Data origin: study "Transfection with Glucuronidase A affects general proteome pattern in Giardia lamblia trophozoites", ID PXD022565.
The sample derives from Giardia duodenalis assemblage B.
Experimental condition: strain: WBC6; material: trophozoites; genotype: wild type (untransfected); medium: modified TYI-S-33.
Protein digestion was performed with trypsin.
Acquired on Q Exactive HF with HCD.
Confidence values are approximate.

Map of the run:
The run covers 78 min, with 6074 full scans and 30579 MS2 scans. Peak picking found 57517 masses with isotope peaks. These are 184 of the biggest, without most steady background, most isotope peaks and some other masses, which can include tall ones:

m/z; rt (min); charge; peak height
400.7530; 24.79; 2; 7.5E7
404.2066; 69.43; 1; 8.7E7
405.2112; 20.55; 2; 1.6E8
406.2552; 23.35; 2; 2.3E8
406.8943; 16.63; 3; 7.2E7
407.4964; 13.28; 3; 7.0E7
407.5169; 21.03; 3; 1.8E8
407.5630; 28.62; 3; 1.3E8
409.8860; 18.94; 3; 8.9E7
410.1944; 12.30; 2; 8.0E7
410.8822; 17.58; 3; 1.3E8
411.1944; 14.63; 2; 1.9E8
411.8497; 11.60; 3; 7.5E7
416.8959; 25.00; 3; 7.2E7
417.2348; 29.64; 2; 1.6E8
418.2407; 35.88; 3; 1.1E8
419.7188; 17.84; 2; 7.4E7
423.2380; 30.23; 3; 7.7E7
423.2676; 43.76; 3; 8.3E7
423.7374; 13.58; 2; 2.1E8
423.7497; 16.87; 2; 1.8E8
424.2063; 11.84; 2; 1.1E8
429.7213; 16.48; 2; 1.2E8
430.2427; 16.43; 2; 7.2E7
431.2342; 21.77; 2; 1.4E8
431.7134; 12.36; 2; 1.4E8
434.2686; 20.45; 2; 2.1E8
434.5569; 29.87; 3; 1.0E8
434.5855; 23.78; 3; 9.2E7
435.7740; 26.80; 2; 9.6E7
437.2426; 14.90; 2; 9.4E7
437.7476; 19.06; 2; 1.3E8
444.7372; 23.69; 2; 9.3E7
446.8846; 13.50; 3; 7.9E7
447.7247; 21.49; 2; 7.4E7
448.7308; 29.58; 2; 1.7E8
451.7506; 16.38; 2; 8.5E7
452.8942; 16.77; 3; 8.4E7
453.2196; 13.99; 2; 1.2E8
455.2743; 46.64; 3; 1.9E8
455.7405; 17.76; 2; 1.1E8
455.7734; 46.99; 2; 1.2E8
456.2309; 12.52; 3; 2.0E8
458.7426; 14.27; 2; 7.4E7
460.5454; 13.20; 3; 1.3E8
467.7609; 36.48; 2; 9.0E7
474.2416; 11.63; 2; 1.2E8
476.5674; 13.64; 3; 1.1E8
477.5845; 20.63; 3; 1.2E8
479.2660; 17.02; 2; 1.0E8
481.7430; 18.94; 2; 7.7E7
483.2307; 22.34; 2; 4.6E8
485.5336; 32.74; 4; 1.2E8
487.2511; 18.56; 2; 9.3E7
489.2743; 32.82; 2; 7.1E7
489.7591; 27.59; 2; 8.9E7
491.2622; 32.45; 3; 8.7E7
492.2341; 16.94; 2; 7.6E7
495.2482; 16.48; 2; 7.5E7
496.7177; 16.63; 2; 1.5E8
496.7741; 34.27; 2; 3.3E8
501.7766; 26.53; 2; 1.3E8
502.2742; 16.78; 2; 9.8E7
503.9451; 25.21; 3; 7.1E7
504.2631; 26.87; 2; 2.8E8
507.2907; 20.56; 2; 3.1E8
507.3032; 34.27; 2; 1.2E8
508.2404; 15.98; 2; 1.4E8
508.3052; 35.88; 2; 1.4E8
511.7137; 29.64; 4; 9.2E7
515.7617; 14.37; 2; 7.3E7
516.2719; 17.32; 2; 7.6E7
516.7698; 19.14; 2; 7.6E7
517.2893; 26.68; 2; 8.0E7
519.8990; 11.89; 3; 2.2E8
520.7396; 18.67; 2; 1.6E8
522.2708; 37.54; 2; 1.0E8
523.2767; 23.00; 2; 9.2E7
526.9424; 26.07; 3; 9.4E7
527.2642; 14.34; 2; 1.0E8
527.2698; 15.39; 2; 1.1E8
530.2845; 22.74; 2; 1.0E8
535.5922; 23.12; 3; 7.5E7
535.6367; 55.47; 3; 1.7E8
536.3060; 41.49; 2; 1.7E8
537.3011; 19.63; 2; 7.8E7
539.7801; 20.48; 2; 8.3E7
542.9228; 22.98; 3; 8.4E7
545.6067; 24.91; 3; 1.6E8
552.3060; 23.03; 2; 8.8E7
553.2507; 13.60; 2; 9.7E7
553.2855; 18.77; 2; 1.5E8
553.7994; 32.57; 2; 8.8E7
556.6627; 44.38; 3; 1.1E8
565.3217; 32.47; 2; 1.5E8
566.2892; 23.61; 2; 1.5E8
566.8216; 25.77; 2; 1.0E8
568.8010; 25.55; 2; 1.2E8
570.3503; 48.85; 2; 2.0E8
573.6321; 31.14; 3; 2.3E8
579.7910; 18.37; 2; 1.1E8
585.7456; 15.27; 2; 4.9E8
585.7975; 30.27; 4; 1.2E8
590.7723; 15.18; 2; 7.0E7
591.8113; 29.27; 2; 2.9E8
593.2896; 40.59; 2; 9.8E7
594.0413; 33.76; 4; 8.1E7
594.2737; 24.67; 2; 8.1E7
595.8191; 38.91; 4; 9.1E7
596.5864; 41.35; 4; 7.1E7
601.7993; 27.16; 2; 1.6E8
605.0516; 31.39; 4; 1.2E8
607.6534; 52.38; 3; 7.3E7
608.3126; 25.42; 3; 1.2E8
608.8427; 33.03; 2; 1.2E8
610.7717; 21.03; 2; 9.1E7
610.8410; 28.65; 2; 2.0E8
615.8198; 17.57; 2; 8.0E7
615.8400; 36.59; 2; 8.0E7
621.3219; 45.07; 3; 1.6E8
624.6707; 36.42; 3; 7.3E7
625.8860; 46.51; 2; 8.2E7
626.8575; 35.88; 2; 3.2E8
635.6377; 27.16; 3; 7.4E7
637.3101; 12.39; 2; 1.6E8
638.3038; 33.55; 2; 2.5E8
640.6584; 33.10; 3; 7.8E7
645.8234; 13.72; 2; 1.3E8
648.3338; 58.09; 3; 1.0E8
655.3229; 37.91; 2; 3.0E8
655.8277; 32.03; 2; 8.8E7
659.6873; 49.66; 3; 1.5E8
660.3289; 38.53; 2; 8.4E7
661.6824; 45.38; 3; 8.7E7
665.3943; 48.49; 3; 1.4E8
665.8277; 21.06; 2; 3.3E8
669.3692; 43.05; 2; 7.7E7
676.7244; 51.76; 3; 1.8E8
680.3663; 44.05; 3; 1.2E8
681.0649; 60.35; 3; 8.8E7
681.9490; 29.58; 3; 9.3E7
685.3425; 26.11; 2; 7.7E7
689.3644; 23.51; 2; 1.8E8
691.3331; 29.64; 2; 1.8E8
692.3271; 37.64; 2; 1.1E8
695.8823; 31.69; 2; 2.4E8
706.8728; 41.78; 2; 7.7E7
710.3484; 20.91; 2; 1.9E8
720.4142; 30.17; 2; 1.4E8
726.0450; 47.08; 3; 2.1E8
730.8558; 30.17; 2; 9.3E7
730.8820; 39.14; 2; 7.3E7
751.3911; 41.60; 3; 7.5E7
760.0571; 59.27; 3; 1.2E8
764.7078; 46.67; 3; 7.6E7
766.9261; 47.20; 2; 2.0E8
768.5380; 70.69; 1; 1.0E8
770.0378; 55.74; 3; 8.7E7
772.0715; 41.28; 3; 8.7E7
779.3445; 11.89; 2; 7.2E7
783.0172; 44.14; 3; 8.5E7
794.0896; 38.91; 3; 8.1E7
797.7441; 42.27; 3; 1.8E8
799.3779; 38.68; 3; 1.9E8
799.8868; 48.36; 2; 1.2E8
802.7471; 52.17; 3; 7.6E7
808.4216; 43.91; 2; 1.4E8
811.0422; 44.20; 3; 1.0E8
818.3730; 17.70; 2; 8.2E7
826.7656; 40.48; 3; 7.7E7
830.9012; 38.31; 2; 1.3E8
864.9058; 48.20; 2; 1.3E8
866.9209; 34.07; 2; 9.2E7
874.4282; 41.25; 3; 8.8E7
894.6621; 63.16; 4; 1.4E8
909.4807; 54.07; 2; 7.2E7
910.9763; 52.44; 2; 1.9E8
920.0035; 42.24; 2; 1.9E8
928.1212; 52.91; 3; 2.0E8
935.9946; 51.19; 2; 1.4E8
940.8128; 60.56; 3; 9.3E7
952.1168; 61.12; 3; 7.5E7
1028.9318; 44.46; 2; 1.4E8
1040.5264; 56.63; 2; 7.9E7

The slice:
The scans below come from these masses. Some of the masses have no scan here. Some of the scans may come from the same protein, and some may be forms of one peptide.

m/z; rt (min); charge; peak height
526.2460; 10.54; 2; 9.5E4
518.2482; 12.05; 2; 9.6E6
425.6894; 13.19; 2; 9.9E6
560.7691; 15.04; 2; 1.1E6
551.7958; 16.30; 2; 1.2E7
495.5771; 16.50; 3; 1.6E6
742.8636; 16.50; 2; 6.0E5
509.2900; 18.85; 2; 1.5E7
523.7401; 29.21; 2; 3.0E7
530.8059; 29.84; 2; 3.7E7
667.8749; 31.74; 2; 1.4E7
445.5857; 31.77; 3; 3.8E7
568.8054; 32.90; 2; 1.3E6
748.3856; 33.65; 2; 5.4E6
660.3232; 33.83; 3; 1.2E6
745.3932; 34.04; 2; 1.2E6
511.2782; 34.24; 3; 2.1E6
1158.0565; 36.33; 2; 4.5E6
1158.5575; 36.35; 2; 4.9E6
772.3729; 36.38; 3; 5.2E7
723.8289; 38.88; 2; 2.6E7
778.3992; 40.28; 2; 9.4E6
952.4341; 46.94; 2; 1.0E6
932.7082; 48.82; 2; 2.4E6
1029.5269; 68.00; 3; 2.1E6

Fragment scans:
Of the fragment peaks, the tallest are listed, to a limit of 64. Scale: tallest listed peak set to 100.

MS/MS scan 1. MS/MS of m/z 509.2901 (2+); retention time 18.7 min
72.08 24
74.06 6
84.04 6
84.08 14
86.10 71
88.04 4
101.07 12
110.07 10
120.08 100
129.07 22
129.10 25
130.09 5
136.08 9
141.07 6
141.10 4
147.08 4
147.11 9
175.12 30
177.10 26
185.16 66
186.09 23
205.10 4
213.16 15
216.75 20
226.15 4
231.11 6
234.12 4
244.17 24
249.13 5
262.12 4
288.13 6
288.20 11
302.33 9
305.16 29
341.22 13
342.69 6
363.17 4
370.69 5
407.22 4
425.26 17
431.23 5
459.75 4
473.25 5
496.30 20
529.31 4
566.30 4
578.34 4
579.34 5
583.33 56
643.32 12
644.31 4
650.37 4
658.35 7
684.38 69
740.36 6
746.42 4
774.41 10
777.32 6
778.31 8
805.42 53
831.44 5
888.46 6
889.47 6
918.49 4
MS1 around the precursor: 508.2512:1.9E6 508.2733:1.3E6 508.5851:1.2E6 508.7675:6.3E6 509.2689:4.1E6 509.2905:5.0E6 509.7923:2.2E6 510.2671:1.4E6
Possible peptides: {"VIFEREPK": 0.99}
Source protein: Glutamate dehydrogenase (QR46_0935, A0A132NY99)
Peak assignments:
- F immonium, 120.08
- L/I immonium, 86.10
- a2, 185.16
- y6, 805.42
- y1-H2O, 129.10
- y2, 244.17
- V immonium, 72.08
- b2, 213.16
- K-NH3 immonium, 84.08
- b6, 774.41
- y1, 147.11
- y5, 658.35
- E-H2O immonium, 84.04
- y1-NH3, 130.09
- y4, 529.31
- y7, 918.49
- y7++, 459.75
- a6, 746.42
- y2-H2O, 226.15
Probable co-eluting peptide: AGGFTSAHLR (2+, m/z 508.77): b2 129.07, y1 175.12, b3 186.09, y2 288.20, y3 425.26, y4 496.30, y5 583.33, y6 684.38, y7 831.44

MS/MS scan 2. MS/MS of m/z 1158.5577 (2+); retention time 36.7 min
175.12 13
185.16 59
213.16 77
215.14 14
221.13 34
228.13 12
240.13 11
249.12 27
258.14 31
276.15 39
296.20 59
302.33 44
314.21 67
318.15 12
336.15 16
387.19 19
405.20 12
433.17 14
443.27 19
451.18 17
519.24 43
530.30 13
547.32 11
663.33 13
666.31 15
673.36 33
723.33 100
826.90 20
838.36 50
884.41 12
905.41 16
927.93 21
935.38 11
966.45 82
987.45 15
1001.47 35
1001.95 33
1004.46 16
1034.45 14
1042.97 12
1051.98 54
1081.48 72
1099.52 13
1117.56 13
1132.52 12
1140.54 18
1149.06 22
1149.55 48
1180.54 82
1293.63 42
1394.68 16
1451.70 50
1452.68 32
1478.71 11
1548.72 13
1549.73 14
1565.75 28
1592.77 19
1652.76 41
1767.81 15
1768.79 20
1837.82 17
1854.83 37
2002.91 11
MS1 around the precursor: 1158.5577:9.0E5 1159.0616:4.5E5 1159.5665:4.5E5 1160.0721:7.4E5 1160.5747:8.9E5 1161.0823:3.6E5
Possible peptides: {"VLTFSDSNGTIVDKDGFNEEK at M+1": 0.99}
Source protein: Glutamate dehydrogenase (QR46_0935, A0A132NY99)
Peak assignments:
- y6, 723.33
- y10, 1180.54
- y8, 966.45
- b2, 213.16
- y9, 1081.48
- b3, 314.21
- a2, 185.16
- b3-H2O, 296.20
- y19++, 1051.98
- y7, 838.36
- y13, 1451.70
- precursor-NH3++, 1149.55
- y4, 519.24
- y11, 1293.63
- y15, 1652.76
- y2, 276.15
- y17, 1854.83
- y18++, 1001.47
- TF-CO internal, 221.13
- y2-H2O, 258.14
- y14, 1565.75
- TF internal, 249.12
- precursor-H2O++, 1149.06
- y17++, 927.93
- y15++, 826.90
- b15, 1592.77
- b4-H2O, 443.27
- y3-H2O, 387.19
- TFSD internal, 451.18
- y17-NH3, 1837.82
- b10-H2O, 1004.46
- TFS internal, 336.15
- y12, 1394.68
- y16, 1767.81
- y5, 666.31
- y14-NH3 iso1, 1549.73
- LT internal, 215.14
- y14-NH3, 1548.72
- y20-H2O++, 1099.52
- b11-H2O, 1117.56
- b6, 663.33
- b5-H2O, 530.30
- y19-H2O++, 1042.97
- y16++, 884.41
- y3, 405.20

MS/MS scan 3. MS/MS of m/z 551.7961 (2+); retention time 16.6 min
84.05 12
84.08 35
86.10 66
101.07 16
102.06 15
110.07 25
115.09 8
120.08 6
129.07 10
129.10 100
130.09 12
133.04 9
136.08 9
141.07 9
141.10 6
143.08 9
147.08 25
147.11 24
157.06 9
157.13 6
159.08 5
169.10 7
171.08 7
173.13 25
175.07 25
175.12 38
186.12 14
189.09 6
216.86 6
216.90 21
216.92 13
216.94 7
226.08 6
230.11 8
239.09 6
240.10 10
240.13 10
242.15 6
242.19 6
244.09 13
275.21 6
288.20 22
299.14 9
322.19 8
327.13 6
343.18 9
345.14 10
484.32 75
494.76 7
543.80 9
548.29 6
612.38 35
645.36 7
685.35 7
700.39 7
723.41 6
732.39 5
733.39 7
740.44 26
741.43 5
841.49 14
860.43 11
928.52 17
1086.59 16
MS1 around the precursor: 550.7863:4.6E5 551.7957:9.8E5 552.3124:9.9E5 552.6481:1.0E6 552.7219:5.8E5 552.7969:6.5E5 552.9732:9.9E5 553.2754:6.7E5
Possible peptides: {"SSSTQQPVLR": 0.99}
Peak assignments:
- y4, 484.32
- L/I immonium, 86.10
- y1, 175.12
- y5, 612.38
- y6, 740.44
- a2, 147.08
- b2, 175.07
- y2, 288.20
- y8, 928.52
- Q immonium, 101.07
- y7, 841.49
- b3-H2O, 244.09
- Q-NH3 immonium, 84.05
- b4-H2O, 345.14
- b2-H2O, 157.06
- y6-NH3, 723.41

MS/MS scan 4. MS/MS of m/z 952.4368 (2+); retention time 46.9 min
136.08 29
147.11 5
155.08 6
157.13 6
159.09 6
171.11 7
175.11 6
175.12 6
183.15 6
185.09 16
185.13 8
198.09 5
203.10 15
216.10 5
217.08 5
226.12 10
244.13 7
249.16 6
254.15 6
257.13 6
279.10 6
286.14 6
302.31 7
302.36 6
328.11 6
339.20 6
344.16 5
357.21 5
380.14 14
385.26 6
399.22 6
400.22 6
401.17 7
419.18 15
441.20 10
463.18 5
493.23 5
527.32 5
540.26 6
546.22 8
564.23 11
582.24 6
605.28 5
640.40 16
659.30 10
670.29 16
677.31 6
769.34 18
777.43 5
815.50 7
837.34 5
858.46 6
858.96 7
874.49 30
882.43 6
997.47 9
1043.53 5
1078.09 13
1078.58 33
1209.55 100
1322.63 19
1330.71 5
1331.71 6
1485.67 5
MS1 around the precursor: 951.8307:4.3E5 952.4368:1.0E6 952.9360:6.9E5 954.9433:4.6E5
Possible peptides: {"TTTDYLPDDIVNDYMK": 0.99}
Peak assignments:
- y10, 1209.55
- Y immonium, 136.08
- y11, 1322.63
- y6, 769.34
- y5, 670.29
- b2-H2O, 185.09
- b2, 203.10
- b4, 419.18
- TDY internal, 380.14
- b5-H2O, 564.23
- y8, 997.47
- b4-H2O, 401.17
- y7, 882.43
- a2, 175.11
- PDD internal, 328.11
- b6-H2O, 677.31
- b5, 582.24
- b3-H2O, 286.14
- DY internal, 279.10
- PDDIV internal, 540.26
- y10++, 605.28
- TD internal, 217.08
- y1, 147.11
- TDYL internal, 493.23
- y12, 1485.67

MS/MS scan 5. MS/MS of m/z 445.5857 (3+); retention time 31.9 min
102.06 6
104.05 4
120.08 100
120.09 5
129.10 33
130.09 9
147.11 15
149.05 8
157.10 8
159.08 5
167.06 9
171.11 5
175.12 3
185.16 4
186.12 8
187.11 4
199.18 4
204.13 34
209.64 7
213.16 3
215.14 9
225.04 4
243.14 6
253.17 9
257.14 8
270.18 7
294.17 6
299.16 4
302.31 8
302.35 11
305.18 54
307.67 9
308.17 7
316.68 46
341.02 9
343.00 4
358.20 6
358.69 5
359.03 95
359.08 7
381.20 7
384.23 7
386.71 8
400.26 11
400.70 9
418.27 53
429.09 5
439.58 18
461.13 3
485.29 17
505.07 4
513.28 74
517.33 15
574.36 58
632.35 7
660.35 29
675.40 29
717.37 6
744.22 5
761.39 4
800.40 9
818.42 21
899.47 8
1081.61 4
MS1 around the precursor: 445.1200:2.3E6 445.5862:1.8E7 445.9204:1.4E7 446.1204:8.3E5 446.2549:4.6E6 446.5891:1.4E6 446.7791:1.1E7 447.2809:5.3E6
Possible peptides: {"LRNEFTGVLTGK": 0.99}
Source protein: Glutamate dehydrogenase (QR46_0935, A0A132NY99)
Peak assignments:
- F immonium, 120.08
- b4, 513.28
- y6, 574.36
- y3, 305.18
- y4, 418.27
- y2, 204.13
- y1-H2O, 129.10
- y7, 675.40
- b5, 660.35
- b7, 818.42
- precursor-H2O+++, 439.58
- a4, 485.29
- y1, 147.11
- y5, 517.33
- y4-H2O, 400.26
- b7-H2O++, 400.70
- b7-H2O, 800.40
- b2-NH3, 253.17
- LT internal, 215.14
- y1-NH3, 130.09
- b8-H2O, 899.47
- y2-H2O, 186.12
- b4++, 257.14
- GV internal, 157.10
- b3, 384.23
- b6++, 381.20
- a5, 632.35
- y4++, 209.64
- E immonium, 102.06
- TG internal, 159.08
- VL-CO internal, 185.16
- b6, 761.39
- y2-NH3, 187.11
- VL internal, 213.16

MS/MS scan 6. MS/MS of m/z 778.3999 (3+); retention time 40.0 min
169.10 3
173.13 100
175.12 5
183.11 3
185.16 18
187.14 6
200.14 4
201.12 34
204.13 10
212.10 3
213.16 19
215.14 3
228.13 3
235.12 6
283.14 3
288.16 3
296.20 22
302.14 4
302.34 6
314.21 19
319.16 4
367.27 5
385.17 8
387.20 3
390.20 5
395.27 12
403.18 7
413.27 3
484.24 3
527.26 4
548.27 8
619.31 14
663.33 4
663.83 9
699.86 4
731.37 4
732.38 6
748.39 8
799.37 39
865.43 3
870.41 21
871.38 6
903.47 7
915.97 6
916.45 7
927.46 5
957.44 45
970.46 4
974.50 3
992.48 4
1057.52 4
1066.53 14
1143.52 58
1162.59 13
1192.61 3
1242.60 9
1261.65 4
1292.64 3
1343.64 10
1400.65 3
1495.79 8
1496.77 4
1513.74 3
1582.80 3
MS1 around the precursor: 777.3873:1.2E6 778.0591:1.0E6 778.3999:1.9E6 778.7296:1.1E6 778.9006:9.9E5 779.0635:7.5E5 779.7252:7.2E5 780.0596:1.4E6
Possible peptides: {"TVSDVTFSPHVSTEIIAGTADGK at M+1": 0.90}
Peak assignments:
- a2, 173.13
- b2, 201.12
- y7, 619.31
- y21++, 1066.53
- y12, 1162.59
- y2, 204.13
- y15, 1495.79
- y15++, 748.39
- y6, 548.27
- b4-H2O, 385.17
- b4, 403.18
- b9-H2O, 916.45
- PH internal, 235.12
- y18++, 915.97
- y8, 732.38
- y4, 390.20
- y21-H2O++, 1057.52
- y3-NH3, 302.14
- y3, 319.16
- y13, 1261.65
- y14++, 699.86
- b10-H2O++, 527.26
- y16, 1582.80
- b2-H2O, 183.11
- y17++, 865.43
- b5-H2O, 484.24
- b3, 288.16
- y10, 974.50

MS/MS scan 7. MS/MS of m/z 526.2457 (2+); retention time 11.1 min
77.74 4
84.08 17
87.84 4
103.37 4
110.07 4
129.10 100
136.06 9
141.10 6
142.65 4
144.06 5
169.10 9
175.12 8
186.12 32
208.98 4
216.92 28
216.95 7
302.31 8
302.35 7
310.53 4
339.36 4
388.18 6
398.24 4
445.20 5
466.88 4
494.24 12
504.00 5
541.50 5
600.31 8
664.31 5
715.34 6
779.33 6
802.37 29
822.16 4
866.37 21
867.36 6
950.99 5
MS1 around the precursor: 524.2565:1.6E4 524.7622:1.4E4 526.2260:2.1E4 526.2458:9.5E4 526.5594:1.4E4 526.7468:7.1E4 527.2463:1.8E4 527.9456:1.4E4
Possible peptides: {"GKSDNEVM[Oxidation]R": 0.99}
Source protein: Glutamate dehydrogenase (QR46_0935, A0A132NY99)
Peak assignments:
- b2, 186.12
- y7, 866.37
- K-NH3 immonium, 84.08
- b2-NH3, 169.10
- y1, 175.12
- y5-CH4SO, 600.31
- b4, 388.18
- y6-CH4SO, 715.34
- y6, 779.33
- y5, 664.31

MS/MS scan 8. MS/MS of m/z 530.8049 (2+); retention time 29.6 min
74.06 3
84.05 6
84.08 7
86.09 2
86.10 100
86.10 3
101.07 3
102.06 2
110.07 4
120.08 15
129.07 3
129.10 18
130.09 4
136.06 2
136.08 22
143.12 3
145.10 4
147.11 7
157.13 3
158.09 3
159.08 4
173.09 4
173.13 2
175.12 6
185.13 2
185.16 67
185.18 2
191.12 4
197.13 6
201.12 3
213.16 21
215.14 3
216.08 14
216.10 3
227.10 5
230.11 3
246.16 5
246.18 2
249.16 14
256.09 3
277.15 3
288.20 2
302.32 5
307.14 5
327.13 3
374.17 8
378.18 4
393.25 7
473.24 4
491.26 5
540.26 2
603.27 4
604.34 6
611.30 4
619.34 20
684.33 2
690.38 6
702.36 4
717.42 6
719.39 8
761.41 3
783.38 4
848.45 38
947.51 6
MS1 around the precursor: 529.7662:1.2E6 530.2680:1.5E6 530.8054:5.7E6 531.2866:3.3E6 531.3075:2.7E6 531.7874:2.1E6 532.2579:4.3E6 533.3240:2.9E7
Possible peptides: {"IVSAAPEFVK": 0.99}
Peak assignments:
- L/I immonium, 86.10
- a2, 185.16
- y8, 848.45
- b2, 213.16
- y5, 619.34
- y1-H2O, 129.10
- F immonium, 120.08
- PEF internal, 374.17
- K-NH3 immonium, 84.08
- y1, 147.11
- y3, 393.25
- y6, 690.38
- y9, 947.51
- E-H2O immonium, 84.05
- PE internal, 227.10
- PEFV internal, 473.24
- SA internal, 159.08
- y1-NH3, 130.09
- y7, 761.41
- SAA internal, 230.11
- y2, 246.18
- E immonium, 102.06

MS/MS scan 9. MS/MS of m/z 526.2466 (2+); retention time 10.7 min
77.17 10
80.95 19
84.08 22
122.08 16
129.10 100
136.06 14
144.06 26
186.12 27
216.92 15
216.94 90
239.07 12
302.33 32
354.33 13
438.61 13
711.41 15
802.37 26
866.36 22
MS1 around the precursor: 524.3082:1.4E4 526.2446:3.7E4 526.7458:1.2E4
Possible peptides: {"GKSDNEVM[Oxidation]R": 0.60, "something unlisted": 0.40}
Source protein: Glutamate dehydrogenase (QR46_0935, A0A132NY99), if the peptide is right
Peak assignments:
- b2, 186.12
- y7-CH4SO, 802.37
- K-NH3 immonium, 84.08
- y7, 866.36

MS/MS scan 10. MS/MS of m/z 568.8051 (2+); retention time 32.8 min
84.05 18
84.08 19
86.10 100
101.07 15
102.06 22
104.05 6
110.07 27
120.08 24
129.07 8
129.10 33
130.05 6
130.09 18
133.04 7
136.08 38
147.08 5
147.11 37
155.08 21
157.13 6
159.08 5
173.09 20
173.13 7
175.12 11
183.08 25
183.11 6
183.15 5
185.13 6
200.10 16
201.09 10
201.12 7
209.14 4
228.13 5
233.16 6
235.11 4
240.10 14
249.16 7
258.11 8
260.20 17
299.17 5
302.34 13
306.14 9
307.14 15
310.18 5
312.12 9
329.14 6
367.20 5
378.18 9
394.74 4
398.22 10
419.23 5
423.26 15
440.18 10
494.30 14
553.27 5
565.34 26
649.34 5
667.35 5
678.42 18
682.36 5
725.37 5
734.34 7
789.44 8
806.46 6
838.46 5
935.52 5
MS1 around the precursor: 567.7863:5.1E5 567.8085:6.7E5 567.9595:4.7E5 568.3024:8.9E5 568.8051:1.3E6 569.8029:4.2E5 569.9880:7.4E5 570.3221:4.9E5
Possible peptides: {"EAEQLAAYIK at M+1": 0.99}
Source protein: Cilia- and flagella-associated protein 45 (QR46_4543, A0A132NNA4)
Peak assignments:
- L/I immonium, 86.10
- Y immonium, 136.08
- y1, 147.11
- y1-H2O, 129.10
- y5, 565.34
- b2-H2O, 183.08
- a1, 102.06
- a2, 173.09
- K-NH3 immonium, 84.08
- E-H2O immonium, 84.05
- y6, 678.42
- y1-NH3, 130.09
- y2, 260.20
- Q immonium, 101.07
- y3, 423.26
- y4, 494.30
- EQ-H2O internal, 240.10
- b4-H2O, 440.18
- b2, 201.09
- AAY internal, 306.14
- b3-H2O, 312.12
- EQ internal, 258.11
- y7-NH3, 789.44
- LA-CO internal, 157.13
- AEQ internal, 329.14
- y7, 806.46
- LA internal, 185.13
- LAAY internal, 419.23
- y8, 935.52
- b5-H2O, 553.27

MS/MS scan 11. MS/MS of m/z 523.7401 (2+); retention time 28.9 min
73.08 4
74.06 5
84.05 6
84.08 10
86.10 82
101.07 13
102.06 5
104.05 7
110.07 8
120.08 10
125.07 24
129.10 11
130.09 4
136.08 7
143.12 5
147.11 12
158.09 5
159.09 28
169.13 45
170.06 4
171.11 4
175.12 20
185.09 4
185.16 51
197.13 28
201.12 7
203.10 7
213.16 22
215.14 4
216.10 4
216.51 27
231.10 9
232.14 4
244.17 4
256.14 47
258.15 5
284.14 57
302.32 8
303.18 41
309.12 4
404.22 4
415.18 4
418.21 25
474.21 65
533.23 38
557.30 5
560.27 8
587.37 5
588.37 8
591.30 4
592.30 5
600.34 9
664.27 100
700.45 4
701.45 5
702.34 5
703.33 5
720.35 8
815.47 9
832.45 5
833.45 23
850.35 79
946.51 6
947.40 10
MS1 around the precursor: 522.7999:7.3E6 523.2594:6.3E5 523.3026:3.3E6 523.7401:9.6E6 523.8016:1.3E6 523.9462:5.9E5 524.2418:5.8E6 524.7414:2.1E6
Possible peptides: {"VPWMDDAGR": 0.99}
Source protein: Glutamate dehydrogenase (QR46_0935, A0A132NY99)
Peak assignments:
- y6, 664.27
- y7, 850.35
- y8++, 474.21
- PW internal, 284.14
- PW-CO internal, 256.14
- a2, 169.13
- y3, 303.18
- y5, 533.23
- b2, 197.13
- W immonium, 159.09
- y4, 418.21
- y1, 175.12
- y8, 947.40
- M immonium, 104.05
- y1-NH3, 158.09
- y2, 232.14

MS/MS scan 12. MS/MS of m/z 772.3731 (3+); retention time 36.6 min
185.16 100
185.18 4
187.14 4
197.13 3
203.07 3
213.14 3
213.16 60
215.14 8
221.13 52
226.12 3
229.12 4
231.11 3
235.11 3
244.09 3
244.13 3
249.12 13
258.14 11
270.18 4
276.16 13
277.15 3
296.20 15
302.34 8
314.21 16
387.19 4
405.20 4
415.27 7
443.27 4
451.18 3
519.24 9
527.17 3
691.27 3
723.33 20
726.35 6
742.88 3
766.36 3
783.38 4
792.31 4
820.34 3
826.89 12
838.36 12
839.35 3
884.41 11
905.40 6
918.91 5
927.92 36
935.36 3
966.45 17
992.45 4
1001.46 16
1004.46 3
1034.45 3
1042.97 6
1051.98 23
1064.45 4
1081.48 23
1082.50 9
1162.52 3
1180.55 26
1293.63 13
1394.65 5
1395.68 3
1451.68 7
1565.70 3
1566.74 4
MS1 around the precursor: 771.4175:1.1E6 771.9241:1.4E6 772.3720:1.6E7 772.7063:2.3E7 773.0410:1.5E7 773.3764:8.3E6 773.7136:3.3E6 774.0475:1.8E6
Possible peptides: {"VLTFSDSNGTIVDKDGFNEEK": 0.99}
Source protein: Glutamate dehydrogenase (QR46_0935, A0A132NY99)
Peak assignments:
- a2, 185.16
- b2, 213.16
- TF-CO internal, 221.13
- y17++, 927.92
- y10, 1180.55
- y9, 1081.48
- y19++, 1051.98
- y6, 723.33
- y8, 966.45
- y18++, 1001.46
- b3, 314.21
- b3-H2O, 296.20
- y11, 1293.63
- y2, 276.16
- TF internal, 249.12
- y7, 838.36
- y15++, 826.89
- y16++, 884.41
- y2-H2O, 258.14
- y4, 519.24
- LT internal, 215.14
- y13++, 726.35
- y19-H2O++, 1042.97
- y17-H2O++, 918.91
- y18-H2O++, 992.45
- LT-CO internal, 187.14
- y3, 405.20
- y3-H2O, 387.19
- b4-H2O, 443.27
- y14++, 783.38
- y9-NH3, 1064.45
- SD internal, 203.07
- TFSD internal, 451.18
- NE internal, 244.09
- DK internal, 244.13
- FS internal, 235.11
- precursor-H2O+++, 766.36
- TF-H2O internal, 231.11
- y7-H2O, 820.34
- LT-H2O internal, 197.13

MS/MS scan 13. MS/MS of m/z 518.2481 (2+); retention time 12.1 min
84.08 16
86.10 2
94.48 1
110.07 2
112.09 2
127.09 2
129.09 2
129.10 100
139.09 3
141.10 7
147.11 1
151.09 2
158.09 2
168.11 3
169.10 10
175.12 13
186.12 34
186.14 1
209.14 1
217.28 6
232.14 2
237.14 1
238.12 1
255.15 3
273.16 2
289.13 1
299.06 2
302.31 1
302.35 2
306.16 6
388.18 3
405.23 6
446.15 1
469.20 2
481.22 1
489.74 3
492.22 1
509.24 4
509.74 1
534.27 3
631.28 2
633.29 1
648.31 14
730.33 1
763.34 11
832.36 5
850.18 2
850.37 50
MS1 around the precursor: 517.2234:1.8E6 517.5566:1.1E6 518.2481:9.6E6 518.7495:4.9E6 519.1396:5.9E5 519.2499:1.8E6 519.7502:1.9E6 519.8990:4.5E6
Against scan 7, this peptide measures about 16.00 Da lighter. Recurring here: that scan's b2, b4 and y1. Moved by the same mass: scan 7's y5 to 648.31, y6 to 763.34, y7 to 850.37.
Possible peptides: {"GKSDNEVMR": 0.99}
Source protein: Glutamate dehydrogenase (QR46_0935, A0A132NY99)
Peak assignments:
- y7, 850.37
- b2, 186.12
- K-NH3 immonium, 84.08
- y5, 648.31
- y1, 175.12
- y6, 763.34
- b2-NH3, 169.10
- y3, 405.23
- y2, 306.16
- y7-H2O, 832.36
- precursor-H2O++, 509.24
- y4, 534.27
- b3-H2O, 255.15
- y8++, 489.74
- b4, 388.18
- b2-H2O, 168.11
- b3, 273.16
- y1-NH3, 158.09
- b6, 631.28
- R-NH3 immonium, 112.09
- y8-NH3++, 481.22
- precursor-NH3++, 509.74
- SDNE internal, 446.15
- y2-NH3, 289.13
- b7, 730.33

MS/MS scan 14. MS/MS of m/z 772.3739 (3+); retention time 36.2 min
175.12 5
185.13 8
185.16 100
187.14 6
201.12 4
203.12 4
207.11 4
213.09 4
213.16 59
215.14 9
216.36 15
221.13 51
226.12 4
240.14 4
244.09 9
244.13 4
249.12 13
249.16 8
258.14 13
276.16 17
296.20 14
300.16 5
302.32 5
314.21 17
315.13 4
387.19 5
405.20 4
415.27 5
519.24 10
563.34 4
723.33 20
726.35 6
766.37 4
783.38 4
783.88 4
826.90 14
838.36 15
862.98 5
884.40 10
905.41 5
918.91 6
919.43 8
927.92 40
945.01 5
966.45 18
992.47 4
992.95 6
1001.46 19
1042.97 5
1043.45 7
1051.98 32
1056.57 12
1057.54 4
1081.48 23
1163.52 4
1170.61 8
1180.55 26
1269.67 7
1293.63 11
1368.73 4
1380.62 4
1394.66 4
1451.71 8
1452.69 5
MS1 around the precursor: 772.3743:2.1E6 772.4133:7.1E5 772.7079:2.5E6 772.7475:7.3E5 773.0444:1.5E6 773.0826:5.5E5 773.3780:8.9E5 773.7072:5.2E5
The same precursor as scan 12 and at about the same time. Recurring here: scan 12's y11, y13++, y14++, y15++, y16++, y17++, y18++ and y19++.
Possible peptides: {"VLTFSDSNGTIVDKDGFNEEK": 0.99}
Source protein: Glutamate dehydrogenase (QR46_0935, A0A132NY99)
Peak assignments:
- a2, 185.16
- b2, 213.16
- TF-CO internal, 221.13
- y17++, 927.92
- y19++, 1051.98
- y10, 1180.55
- y9, 1081.48
- y6, 723.33
- y18++, 1001.46
- y8, 966.45
- b3, 314.21
- y2, 276.16
- y7, 838.36
- b3-H2O, 296.20
- y15++, 826.90
- y2-H2O, 258.14
- TF internal, 249.12
- y11, 1293.63
- y4, 519.24
- y16++, 884.40
- LT internal, 215.14
- NE internal, 244.09
- y13, 1451.71
- LT-CO internal, 187.14
- y17-H2O++, 918.91
- y18-NH3++, 992.95
- y13++, 726.35
- y19-H2O++, 1042.97
- y3-H2O, 387.19
- y3, 405.20
- precursor-H2O+++, 766.37
- y14++ iso1, 783.88
- y14++, 783.38
- y10-NH3, 1163.52
- DK internal, 244.13

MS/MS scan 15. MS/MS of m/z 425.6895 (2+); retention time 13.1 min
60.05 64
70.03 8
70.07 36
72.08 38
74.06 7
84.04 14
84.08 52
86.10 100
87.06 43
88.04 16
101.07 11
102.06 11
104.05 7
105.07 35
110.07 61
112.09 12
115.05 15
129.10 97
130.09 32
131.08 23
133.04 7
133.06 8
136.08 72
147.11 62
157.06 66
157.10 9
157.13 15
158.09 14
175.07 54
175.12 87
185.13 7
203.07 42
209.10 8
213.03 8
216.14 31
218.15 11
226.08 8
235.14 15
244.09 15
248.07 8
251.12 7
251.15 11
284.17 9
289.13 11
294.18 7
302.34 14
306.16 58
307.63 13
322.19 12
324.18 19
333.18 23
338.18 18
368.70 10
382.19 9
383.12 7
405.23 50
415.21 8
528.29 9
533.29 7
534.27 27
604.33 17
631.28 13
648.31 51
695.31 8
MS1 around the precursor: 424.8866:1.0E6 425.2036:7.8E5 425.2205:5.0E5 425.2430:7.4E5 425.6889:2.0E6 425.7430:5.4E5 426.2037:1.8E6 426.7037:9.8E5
Against scan 13, the neutral mass is about 185.12 Da lighter. Recurring here: that scan's y1, y2, y3, y4 and y5. Moved by the same mass: that scan's b4 to 203.07 (b2 here).
Possible peptides: {"SDNEVMR": 0.99}
Source protein: Glutamate dehydrogenase (QR46_0935, A0A132NY99)
Peak assignments:
- y1, 175.12
- a1, 60.05
- y2, 306.16
- a2, 175.07
- y5, 648.31
- y3, 405.23
- N immonium, 87.06
- b2, 203.07
- V immonium, 72.08
- y4, 534.27
- D immonium, 88.04
- E-H2O immonium, 84.04
- y1-NH3, 158.09
- y5-NH3, 631.28
- R-NH3 immonium, 112.09
- E immonium, 102.06
- y2-NH3, 289.13
- M immonium, 104.05

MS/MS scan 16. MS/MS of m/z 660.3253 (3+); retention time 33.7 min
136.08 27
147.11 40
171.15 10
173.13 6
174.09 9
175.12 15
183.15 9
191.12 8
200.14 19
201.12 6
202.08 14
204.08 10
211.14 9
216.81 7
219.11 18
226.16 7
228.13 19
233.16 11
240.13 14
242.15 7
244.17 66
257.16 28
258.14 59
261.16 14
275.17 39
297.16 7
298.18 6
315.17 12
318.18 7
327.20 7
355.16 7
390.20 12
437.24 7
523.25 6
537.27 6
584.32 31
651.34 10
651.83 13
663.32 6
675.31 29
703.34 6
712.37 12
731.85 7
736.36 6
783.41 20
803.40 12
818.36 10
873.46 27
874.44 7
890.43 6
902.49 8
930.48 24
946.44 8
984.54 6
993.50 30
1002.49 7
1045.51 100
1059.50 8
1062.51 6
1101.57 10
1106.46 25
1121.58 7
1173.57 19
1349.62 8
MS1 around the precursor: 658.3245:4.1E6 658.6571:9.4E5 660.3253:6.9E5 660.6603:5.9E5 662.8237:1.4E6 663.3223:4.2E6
Possible peptides: {"NSLTTLPMGGGKGGSDFDPK": 0.90}
Source protein: Glutamate dehydrogenase (QR46_0935, A0A132NY99)
Peak assignments:
- y2, 244.17
- y1, 147.11
- y14++, 675.31
- b2, 202.08
- b3, 315.17
- a2, 174.09
- y14, 1349.62
- y2-H2O, 226.16
- b3-H2O, 297.16
- y15++, 731.85

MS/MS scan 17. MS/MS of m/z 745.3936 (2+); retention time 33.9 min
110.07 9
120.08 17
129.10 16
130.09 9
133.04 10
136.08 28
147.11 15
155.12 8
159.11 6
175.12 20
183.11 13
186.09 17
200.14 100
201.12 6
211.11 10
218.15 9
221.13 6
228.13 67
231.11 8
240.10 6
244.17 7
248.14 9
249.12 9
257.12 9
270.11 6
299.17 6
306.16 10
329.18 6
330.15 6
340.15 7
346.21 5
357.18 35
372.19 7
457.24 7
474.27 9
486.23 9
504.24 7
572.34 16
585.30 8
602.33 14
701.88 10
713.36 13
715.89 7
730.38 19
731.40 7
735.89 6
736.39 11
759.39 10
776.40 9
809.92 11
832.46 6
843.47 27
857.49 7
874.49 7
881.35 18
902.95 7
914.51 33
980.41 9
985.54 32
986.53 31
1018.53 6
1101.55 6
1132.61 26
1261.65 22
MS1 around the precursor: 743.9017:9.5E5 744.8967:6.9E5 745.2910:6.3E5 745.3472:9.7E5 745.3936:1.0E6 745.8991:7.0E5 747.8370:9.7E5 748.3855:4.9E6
Possible peptides: {"NIEFAALQQQQAK at M+1": 0.99}
Source protein: Cilia- and flagella-associated protein 45 (QR46_4543, A0A132NNA4)
Peak assignments:
- a2, 200.14
- b2, 228.13
- b3, 357.18
- y8, 914.51
- y9, 985.54
- y7, 843.47
- y10, 1132.61
- y11, 1261.65
- y6, 730.38
- F immonium, 120.08
- y1-H2O, 129.10
- y1, 147.11
- y5, 602.33
- y6-NH3, 713.36
- precursor-H2O++ iso1, 736.39
- b2-NH3, 211.11
- b4-H2O, 486.23
- QQ internal, 257.12
- y4, 474.27
- y2, 218.15
- y1-NH3, 130.09
- y5-NH3, 585.30
- b3-NH3, 340.15
- y4-NH3, 457.24
- b4, 504.24
- y2-NH3, 201.12
- a3, 329.18
- precursor-H2O++, 735.89
- y3, 346.21

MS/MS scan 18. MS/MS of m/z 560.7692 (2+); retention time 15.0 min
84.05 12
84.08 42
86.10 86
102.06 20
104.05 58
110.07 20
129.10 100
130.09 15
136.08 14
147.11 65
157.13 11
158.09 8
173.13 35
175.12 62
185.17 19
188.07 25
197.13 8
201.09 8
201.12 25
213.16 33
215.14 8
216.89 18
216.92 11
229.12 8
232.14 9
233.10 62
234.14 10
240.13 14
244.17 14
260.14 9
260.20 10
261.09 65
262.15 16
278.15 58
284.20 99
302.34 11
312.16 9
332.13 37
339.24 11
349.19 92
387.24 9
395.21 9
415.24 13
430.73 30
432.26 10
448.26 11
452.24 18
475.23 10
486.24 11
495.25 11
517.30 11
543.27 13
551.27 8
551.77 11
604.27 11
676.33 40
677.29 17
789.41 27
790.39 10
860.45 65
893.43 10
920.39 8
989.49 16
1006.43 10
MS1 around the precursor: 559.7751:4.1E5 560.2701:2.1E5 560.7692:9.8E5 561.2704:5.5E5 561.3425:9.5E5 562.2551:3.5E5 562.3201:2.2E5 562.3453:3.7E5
Possible peptides: {"MEALDEKER": 0.99}
Source protein: Cilia- and flagella-associated protein 45 (QR46_4543, A0A132NNA4)
Peak assignments:
- L/I immonium, 86.10
- b2, 261.09
- y7, 860.45
- a2, 233.10
- y1, 175.12
- M immonium, 104.05
- K-NH3 immonium, 84.08
- y5, 676.33
- b3, 332.13
- y7++, 430.73
- y6, 789.41
- E immonium, 102.06
- y8, 989.49
- E-H2O immonium, 84.05
- y8-H2O++, 486.24
- y8++, 495.25
- y3, 432.26
- y6++, 395.21
- y1-NH3, 158.09

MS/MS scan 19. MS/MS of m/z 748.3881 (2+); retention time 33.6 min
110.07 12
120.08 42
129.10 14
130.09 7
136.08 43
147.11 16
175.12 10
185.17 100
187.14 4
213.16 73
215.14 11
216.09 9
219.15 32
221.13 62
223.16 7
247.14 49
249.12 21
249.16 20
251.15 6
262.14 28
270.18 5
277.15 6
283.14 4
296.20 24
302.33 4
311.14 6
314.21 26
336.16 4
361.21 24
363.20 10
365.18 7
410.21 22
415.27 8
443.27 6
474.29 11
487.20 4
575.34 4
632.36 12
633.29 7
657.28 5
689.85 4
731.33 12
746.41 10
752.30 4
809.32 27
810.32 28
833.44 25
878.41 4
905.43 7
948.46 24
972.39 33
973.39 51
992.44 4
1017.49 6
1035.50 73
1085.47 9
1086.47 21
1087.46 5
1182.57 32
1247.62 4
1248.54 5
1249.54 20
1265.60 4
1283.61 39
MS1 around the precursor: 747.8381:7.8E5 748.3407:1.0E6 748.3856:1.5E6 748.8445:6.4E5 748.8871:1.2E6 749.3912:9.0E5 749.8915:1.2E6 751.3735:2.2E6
Against scan 12, this peptide measures about 819.34 Da lighter. Recurring here: that scan's b2 and b3. Moved by the same mass: scan 12's y8 to 147.11 (y1 here), y9 to 262.14 (y2 here), y10 to 361.21 (y3 here), y11 to 474.29 (y4 here).
Possible peptides: {"VLTFSDSNGTIVDK": 0.99}
Source protein: Glutamate dehydrogenase (QR46_0935, A0A132NY99)
Peak assignments:
- a2, 185.17
- y10, 1035.50
- b2, 213.16
- TF-CO internal, 221.13
- F immonium, 120.08
- y12, 1283.61
- y11, 1182.57
- y2, 262.14
- b3, 314.21
- y8, 833.44
- b3-H2O, 296.20
- y9, 948.46
- y3, 361.21
- TF internal, 249.12
- y1, 147.11
- y1-H2O, 129.10
- y6, 632.36
- y4, 474.29
- LT internal, 215.14
- y7, 746.41
- y1-NH3, 130.09
- y10-H2O, 1017.49
- b4-H2O, 443.27
- y13-H2O++, 689.85
- y5, 575.34
- y12-H2O, 1265.60
- TFS internal, 336.16
- LT-CO internal, 187.14
Probable co-eluting peptide: VFYIYGC[Carbamidomethyl]NDSTR (2+, m/z 747.84): y1 175.12, b2 247.14, y3 363.20, b3 410.21, y6 752.30, y7 809.32, y8 972.39, y9 1085.47, y10 1248.54

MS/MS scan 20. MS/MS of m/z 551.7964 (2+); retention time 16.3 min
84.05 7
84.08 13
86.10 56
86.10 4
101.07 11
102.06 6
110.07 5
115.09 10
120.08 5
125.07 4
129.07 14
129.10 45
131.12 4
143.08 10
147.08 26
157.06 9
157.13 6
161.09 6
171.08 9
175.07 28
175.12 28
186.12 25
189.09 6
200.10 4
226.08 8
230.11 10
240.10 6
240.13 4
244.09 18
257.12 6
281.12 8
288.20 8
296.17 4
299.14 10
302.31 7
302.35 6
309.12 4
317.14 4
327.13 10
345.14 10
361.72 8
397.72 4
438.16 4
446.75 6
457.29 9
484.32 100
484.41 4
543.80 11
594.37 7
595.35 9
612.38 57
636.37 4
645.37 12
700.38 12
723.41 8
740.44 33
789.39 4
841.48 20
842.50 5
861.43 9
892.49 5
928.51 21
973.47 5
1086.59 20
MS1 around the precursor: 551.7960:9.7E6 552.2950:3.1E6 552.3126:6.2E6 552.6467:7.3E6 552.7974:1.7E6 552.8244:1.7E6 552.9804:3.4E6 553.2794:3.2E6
Same precursor as scan 3 and at about the same time. Shared peaks include scan 3's b2, y1, y2, y4, y5, y6, y7 and y8.
Possible peptides: {"SSSTQQPVLR": 0.99}
Peak assignments:
- y4, 484.32
- y5, 612.38
- L/I immonium, 86.10
- y6, 740.44
- y1, 175.12
- b2, 175.07
- a2, 147.08
- y8, 928.51
- y7, 841.48
- b3-H2O, 244.09
- Q immonium, 101.07
- TQ internal, 230.11
- b4-H2O, 345.14
- STQ-H2O internal, 299.14
- y5-NH3, 595.35
- b2-H2O, 157.06
- ST-H2O internal, 171.08
- y2, 288.20
- y6-NH3, 723.41
- Q-NH3 immonium, 84.05
- ST internal, 189.09
- QQ internal, 257.12
- ST-CO internal, 161.09
- STQ internal, 317.14

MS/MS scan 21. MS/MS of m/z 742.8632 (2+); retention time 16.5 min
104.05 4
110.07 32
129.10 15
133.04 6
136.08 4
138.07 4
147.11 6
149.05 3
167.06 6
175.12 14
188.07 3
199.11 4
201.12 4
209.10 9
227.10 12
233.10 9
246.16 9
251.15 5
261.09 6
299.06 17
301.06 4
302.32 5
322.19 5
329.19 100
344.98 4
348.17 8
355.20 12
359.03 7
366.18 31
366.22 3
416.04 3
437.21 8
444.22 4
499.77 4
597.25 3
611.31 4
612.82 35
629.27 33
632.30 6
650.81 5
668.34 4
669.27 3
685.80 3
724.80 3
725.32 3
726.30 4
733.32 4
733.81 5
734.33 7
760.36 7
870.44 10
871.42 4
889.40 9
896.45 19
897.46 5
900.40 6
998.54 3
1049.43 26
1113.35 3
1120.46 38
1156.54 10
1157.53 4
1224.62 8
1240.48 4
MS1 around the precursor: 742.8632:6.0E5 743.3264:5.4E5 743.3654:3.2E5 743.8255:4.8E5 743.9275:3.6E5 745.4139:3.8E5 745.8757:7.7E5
Possible peptides: {"MEPEKQQGLDPGR": 0.99}
Peak assignments:
- y3, 329.19
- y11++, 612.82
- y1, 175.12
- PEK internal, 355.20
- y8, 870.44
- b10, 1156.54
- a2, 233.10
- y11, 1224.62
- b2, 261.09
- y12-H2O++, 668.34
- M immonium, 104.05
- y9++, 499.77
- y4, 444.22
- y9, 998.54
- b6-H2O, 725.32
Probable co-eluting peptide: DLHAC[Carbamidomethyl]EQGAEEAR (2+, m/z 743.32): y2 246.16, b3 366.18, b4 437.21, y6 632.30, y7 760.36, y8 889.40, y9 1049.43, y10 1120.46

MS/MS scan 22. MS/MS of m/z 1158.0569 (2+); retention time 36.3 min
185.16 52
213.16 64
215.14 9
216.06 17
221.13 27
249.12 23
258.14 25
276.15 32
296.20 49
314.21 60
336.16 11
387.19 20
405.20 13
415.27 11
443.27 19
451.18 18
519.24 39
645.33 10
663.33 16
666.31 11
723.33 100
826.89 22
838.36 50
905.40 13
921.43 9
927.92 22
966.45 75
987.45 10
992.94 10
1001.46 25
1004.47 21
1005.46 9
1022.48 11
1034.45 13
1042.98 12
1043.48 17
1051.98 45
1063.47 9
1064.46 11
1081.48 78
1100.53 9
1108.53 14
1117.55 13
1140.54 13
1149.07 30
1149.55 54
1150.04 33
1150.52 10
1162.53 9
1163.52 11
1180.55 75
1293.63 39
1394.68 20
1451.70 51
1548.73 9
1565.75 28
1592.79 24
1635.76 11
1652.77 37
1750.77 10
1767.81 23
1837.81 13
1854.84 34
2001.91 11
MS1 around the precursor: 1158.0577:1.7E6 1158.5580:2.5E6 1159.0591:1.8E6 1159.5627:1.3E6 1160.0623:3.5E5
Same neutral mass as scan 14, at another charge and at about the same time. Shared peaks include that scan's y9, y10, y11, y13, y15++, y17++, y18++ and y19++.
Possible peptides: {"VLTFSDSNGTIVDKDGFNEEK": 0.99}
Source protein: Glutamate dehydrogenase (QR46_0935, A0A132NY99)
Peak assignments:
- y6, 723.33
- y9, 1081.48
- y10, 1180.55
- y8, 966.45
- b2, 213.16
- b3, 314.21
- precursor-NH3++, 1149.55
- a2, 185.16
- y13, 1451.70
- y7, 838.36
- b3-H2O, 296.20
- y19++, 1051.98
- y11, 1293.63
- y4, 519.24
- y15, 1652.77
- y17, 1854.84
- y2, 276.15
- y14, 1565.75
- TF-CO internal, 221.13
- y2-H2O, 258.14
- y18++, 1001.46
- b15, 1592.79
- TF internal, 249.12
- y16, 1767.81
- y17++, 927.92
- y15++, 826.89
- b10-H2O, 1004.47
- y3-H2O, 387.19
- y12, 1394.68
- b4-H2O, 443.27
- TFSD internal, 451.18
- y19-H2O++ iso1, 1043.48
- b6, 663.33
- y3, 405.20
- y17-NH3, 1837.81
- b11-H2O, 1117.55
- y19-H2O++, 1042.98
- y18, 2001.91
- y10-NH3, 1163.52
- y15-NH3, 1635.76
- y9-NH3, 1064.46
- b10, 1022.48
- y5, 666.31
- TFS internal, 336.16
- y16-NH3, 1750.77
- b6-H2O, 645.33
- y18-NH3++, 992.94
- LT internal, 215.14
- b9, 921.43
- y10-H2O, 1162.53
- y14-NH3, 1548.73
- y9-H2O, 1063.47

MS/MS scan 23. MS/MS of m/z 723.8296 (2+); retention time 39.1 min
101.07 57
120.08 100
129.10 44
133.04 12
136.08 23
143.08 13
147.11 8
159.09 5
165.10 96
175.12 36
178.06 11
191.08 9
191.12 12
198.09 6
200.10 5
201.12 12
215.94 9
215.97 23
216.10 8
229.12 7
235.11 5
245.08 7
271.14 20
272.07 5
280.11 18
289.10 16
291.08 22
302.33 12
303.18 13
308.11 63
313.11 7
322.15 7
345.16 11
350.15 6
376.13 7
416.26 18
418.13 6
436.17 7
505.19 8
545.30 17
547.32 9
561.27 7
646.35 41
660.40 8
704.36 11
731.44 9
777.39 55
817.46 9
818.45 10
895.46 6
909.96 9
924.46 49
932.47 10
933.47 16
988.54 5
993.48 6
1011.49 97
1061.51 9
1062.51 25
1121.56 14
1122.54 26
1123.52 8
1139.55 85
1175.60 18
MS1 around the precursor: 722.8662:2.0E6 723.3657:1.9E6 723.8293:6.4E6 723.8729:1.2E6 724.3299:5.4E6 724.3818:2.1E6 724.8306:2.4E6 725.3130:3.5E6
Possible peptides: {"FC[Carbamidomethyl]QSFMTELQR": 0.99}
Source protein: Glutamate dehydrogenase (QR46_0935, A0A132NY99)
Peak assignments:
- F immonium, 120.08
- y8, 1011.49
- y9, 1139.55
- b2, 308.11
- Q immonium, 101.07
- y6, 777.39
- y7, 924.46
- y5, 646.35
- y1, 175.12
- y3, 416.26
- a2, 280.11
- y4, 545.30
- C[Carbamidomethyl]Q internal, 289.10
- y2, 303.18
- C(cam) immonium, 133.04
- QS internal, 216.10
- b4-H2O, 505.19
- b3, 436.17
- y9-H2O++, 561.27
- C[Carbamidomethyl]QS internal, 376.13
- y8-H2O, 993.48
- QS-H2O internal, 198.09
- SF internal, 235.11
Probable co-eluting peptide: AAQLEDLSEELAR (2+, m/z 722.87): b2 143.08, b3 271.14, y6 704.36, y8 932.47, y9 1061.51

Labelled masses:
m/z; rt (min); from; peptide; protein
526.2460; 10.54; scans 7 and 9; GKSDNEVM[Oxidation]R; Glutamate dehydrogenase (A0A132NY99)
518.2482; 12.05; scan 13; GKSDNEVMR; Glutamate dehydrogenase (A0A132NY99)
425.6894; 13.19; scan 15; SDNEVMR; Glutamate dehydrogenase (A0A132NY99)
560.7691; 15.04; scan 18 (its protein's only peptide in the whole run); MEALDEKER; Cilia- and flagella-associated protein 45 (A0A132NNA4) (rests on one peptide)
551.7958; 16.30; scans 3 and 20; SSSTQQPVLR; -
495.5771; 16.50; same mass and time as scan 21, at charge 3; MEPEKQQGLDPGR; -
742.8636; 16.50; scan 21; MEPEKQQGLDPGR; -
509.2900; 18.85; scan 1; VIFEREPK; Glutamate dehydrogenase (A0A132NY99)
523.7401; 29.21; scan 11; VPWMDDAGR; Glutamate dehydrogenase (A0A132NY99)
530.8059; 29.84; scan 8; IVSAAPEFVK; -
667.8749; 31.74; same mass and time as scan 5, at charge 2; LRNEFTGVLTGK; Glutamate dehydrogenase (A0A132NY99)
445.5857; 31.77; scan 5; LRNEFTGVLTGK; Glutamate dehydrogenase (A0A132NY99)
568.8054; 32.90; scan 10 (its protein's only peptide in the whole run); EAEQLAAYIK at M+1; Cilia- and flagella-associated protein 45 (A0A132NNA4) (rests on one peptide)
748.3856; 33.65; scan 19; VLTFSDSNGTIVDK; Glutamate dehydrogenase (A0A132NY99)
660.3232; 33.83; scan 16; NSLTTLPMGGGKGGSDFDPK; Glutamate dehydrogenase (A0A132NY99)
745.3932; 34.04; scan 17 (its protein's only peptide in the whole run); NIEFAALQQQQAK at M+1; Cilia- and flagella-associated protein 45 (A0A132NNA4) (rests on one peptide)
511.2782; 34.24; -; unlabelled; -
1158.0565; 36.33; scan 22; VLTFSDSNGTIVDKDGFNEEK; Glutamate dehydrogenase (A0A132NY99)
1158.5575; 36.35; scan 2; VLTFSDSNGTIVDKDGFNEEK at M+1; Glutamate dehydrogenase (A0A132NY99)
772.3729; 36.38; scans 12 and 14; VLTFSDSNGTIVDKDGFNEEK; Glutamate dehydrogenase (A0A132NY99)
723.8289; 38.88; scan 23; FC[Carbamidomethyl]QSFMTELQR; Glutamate dehydrogenase (A0A132NY99)
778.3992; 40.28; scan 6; TVSDVTFSPHVSTEIIAGTADGK at M+1; -
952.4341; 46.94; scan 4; TTTDYLPDDIVNDYMK; -
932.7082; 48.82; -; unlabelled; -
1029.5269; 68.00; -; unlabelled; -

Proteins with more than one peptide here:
- Scans 1, 2, 5, 7, 11, 12, 13, 14, 15, 16, 19, 22 and 23: 9 peptides of Glutamate dehydrogenase (QR46_0935, A0A132NY99). These scans cover residues 36-43, 62-70, 114-153, 183-194 and 255-275 of its 449 residues. Scan 9 may belong here too.
- Scans 10, 17 and 18: 3 peptides of Cilia- and flagella-associated protein 45 (QR46_4543, A0A132NNA4). These scans cover residues 143-151, 202-211 and 286-298 of its 464 residues.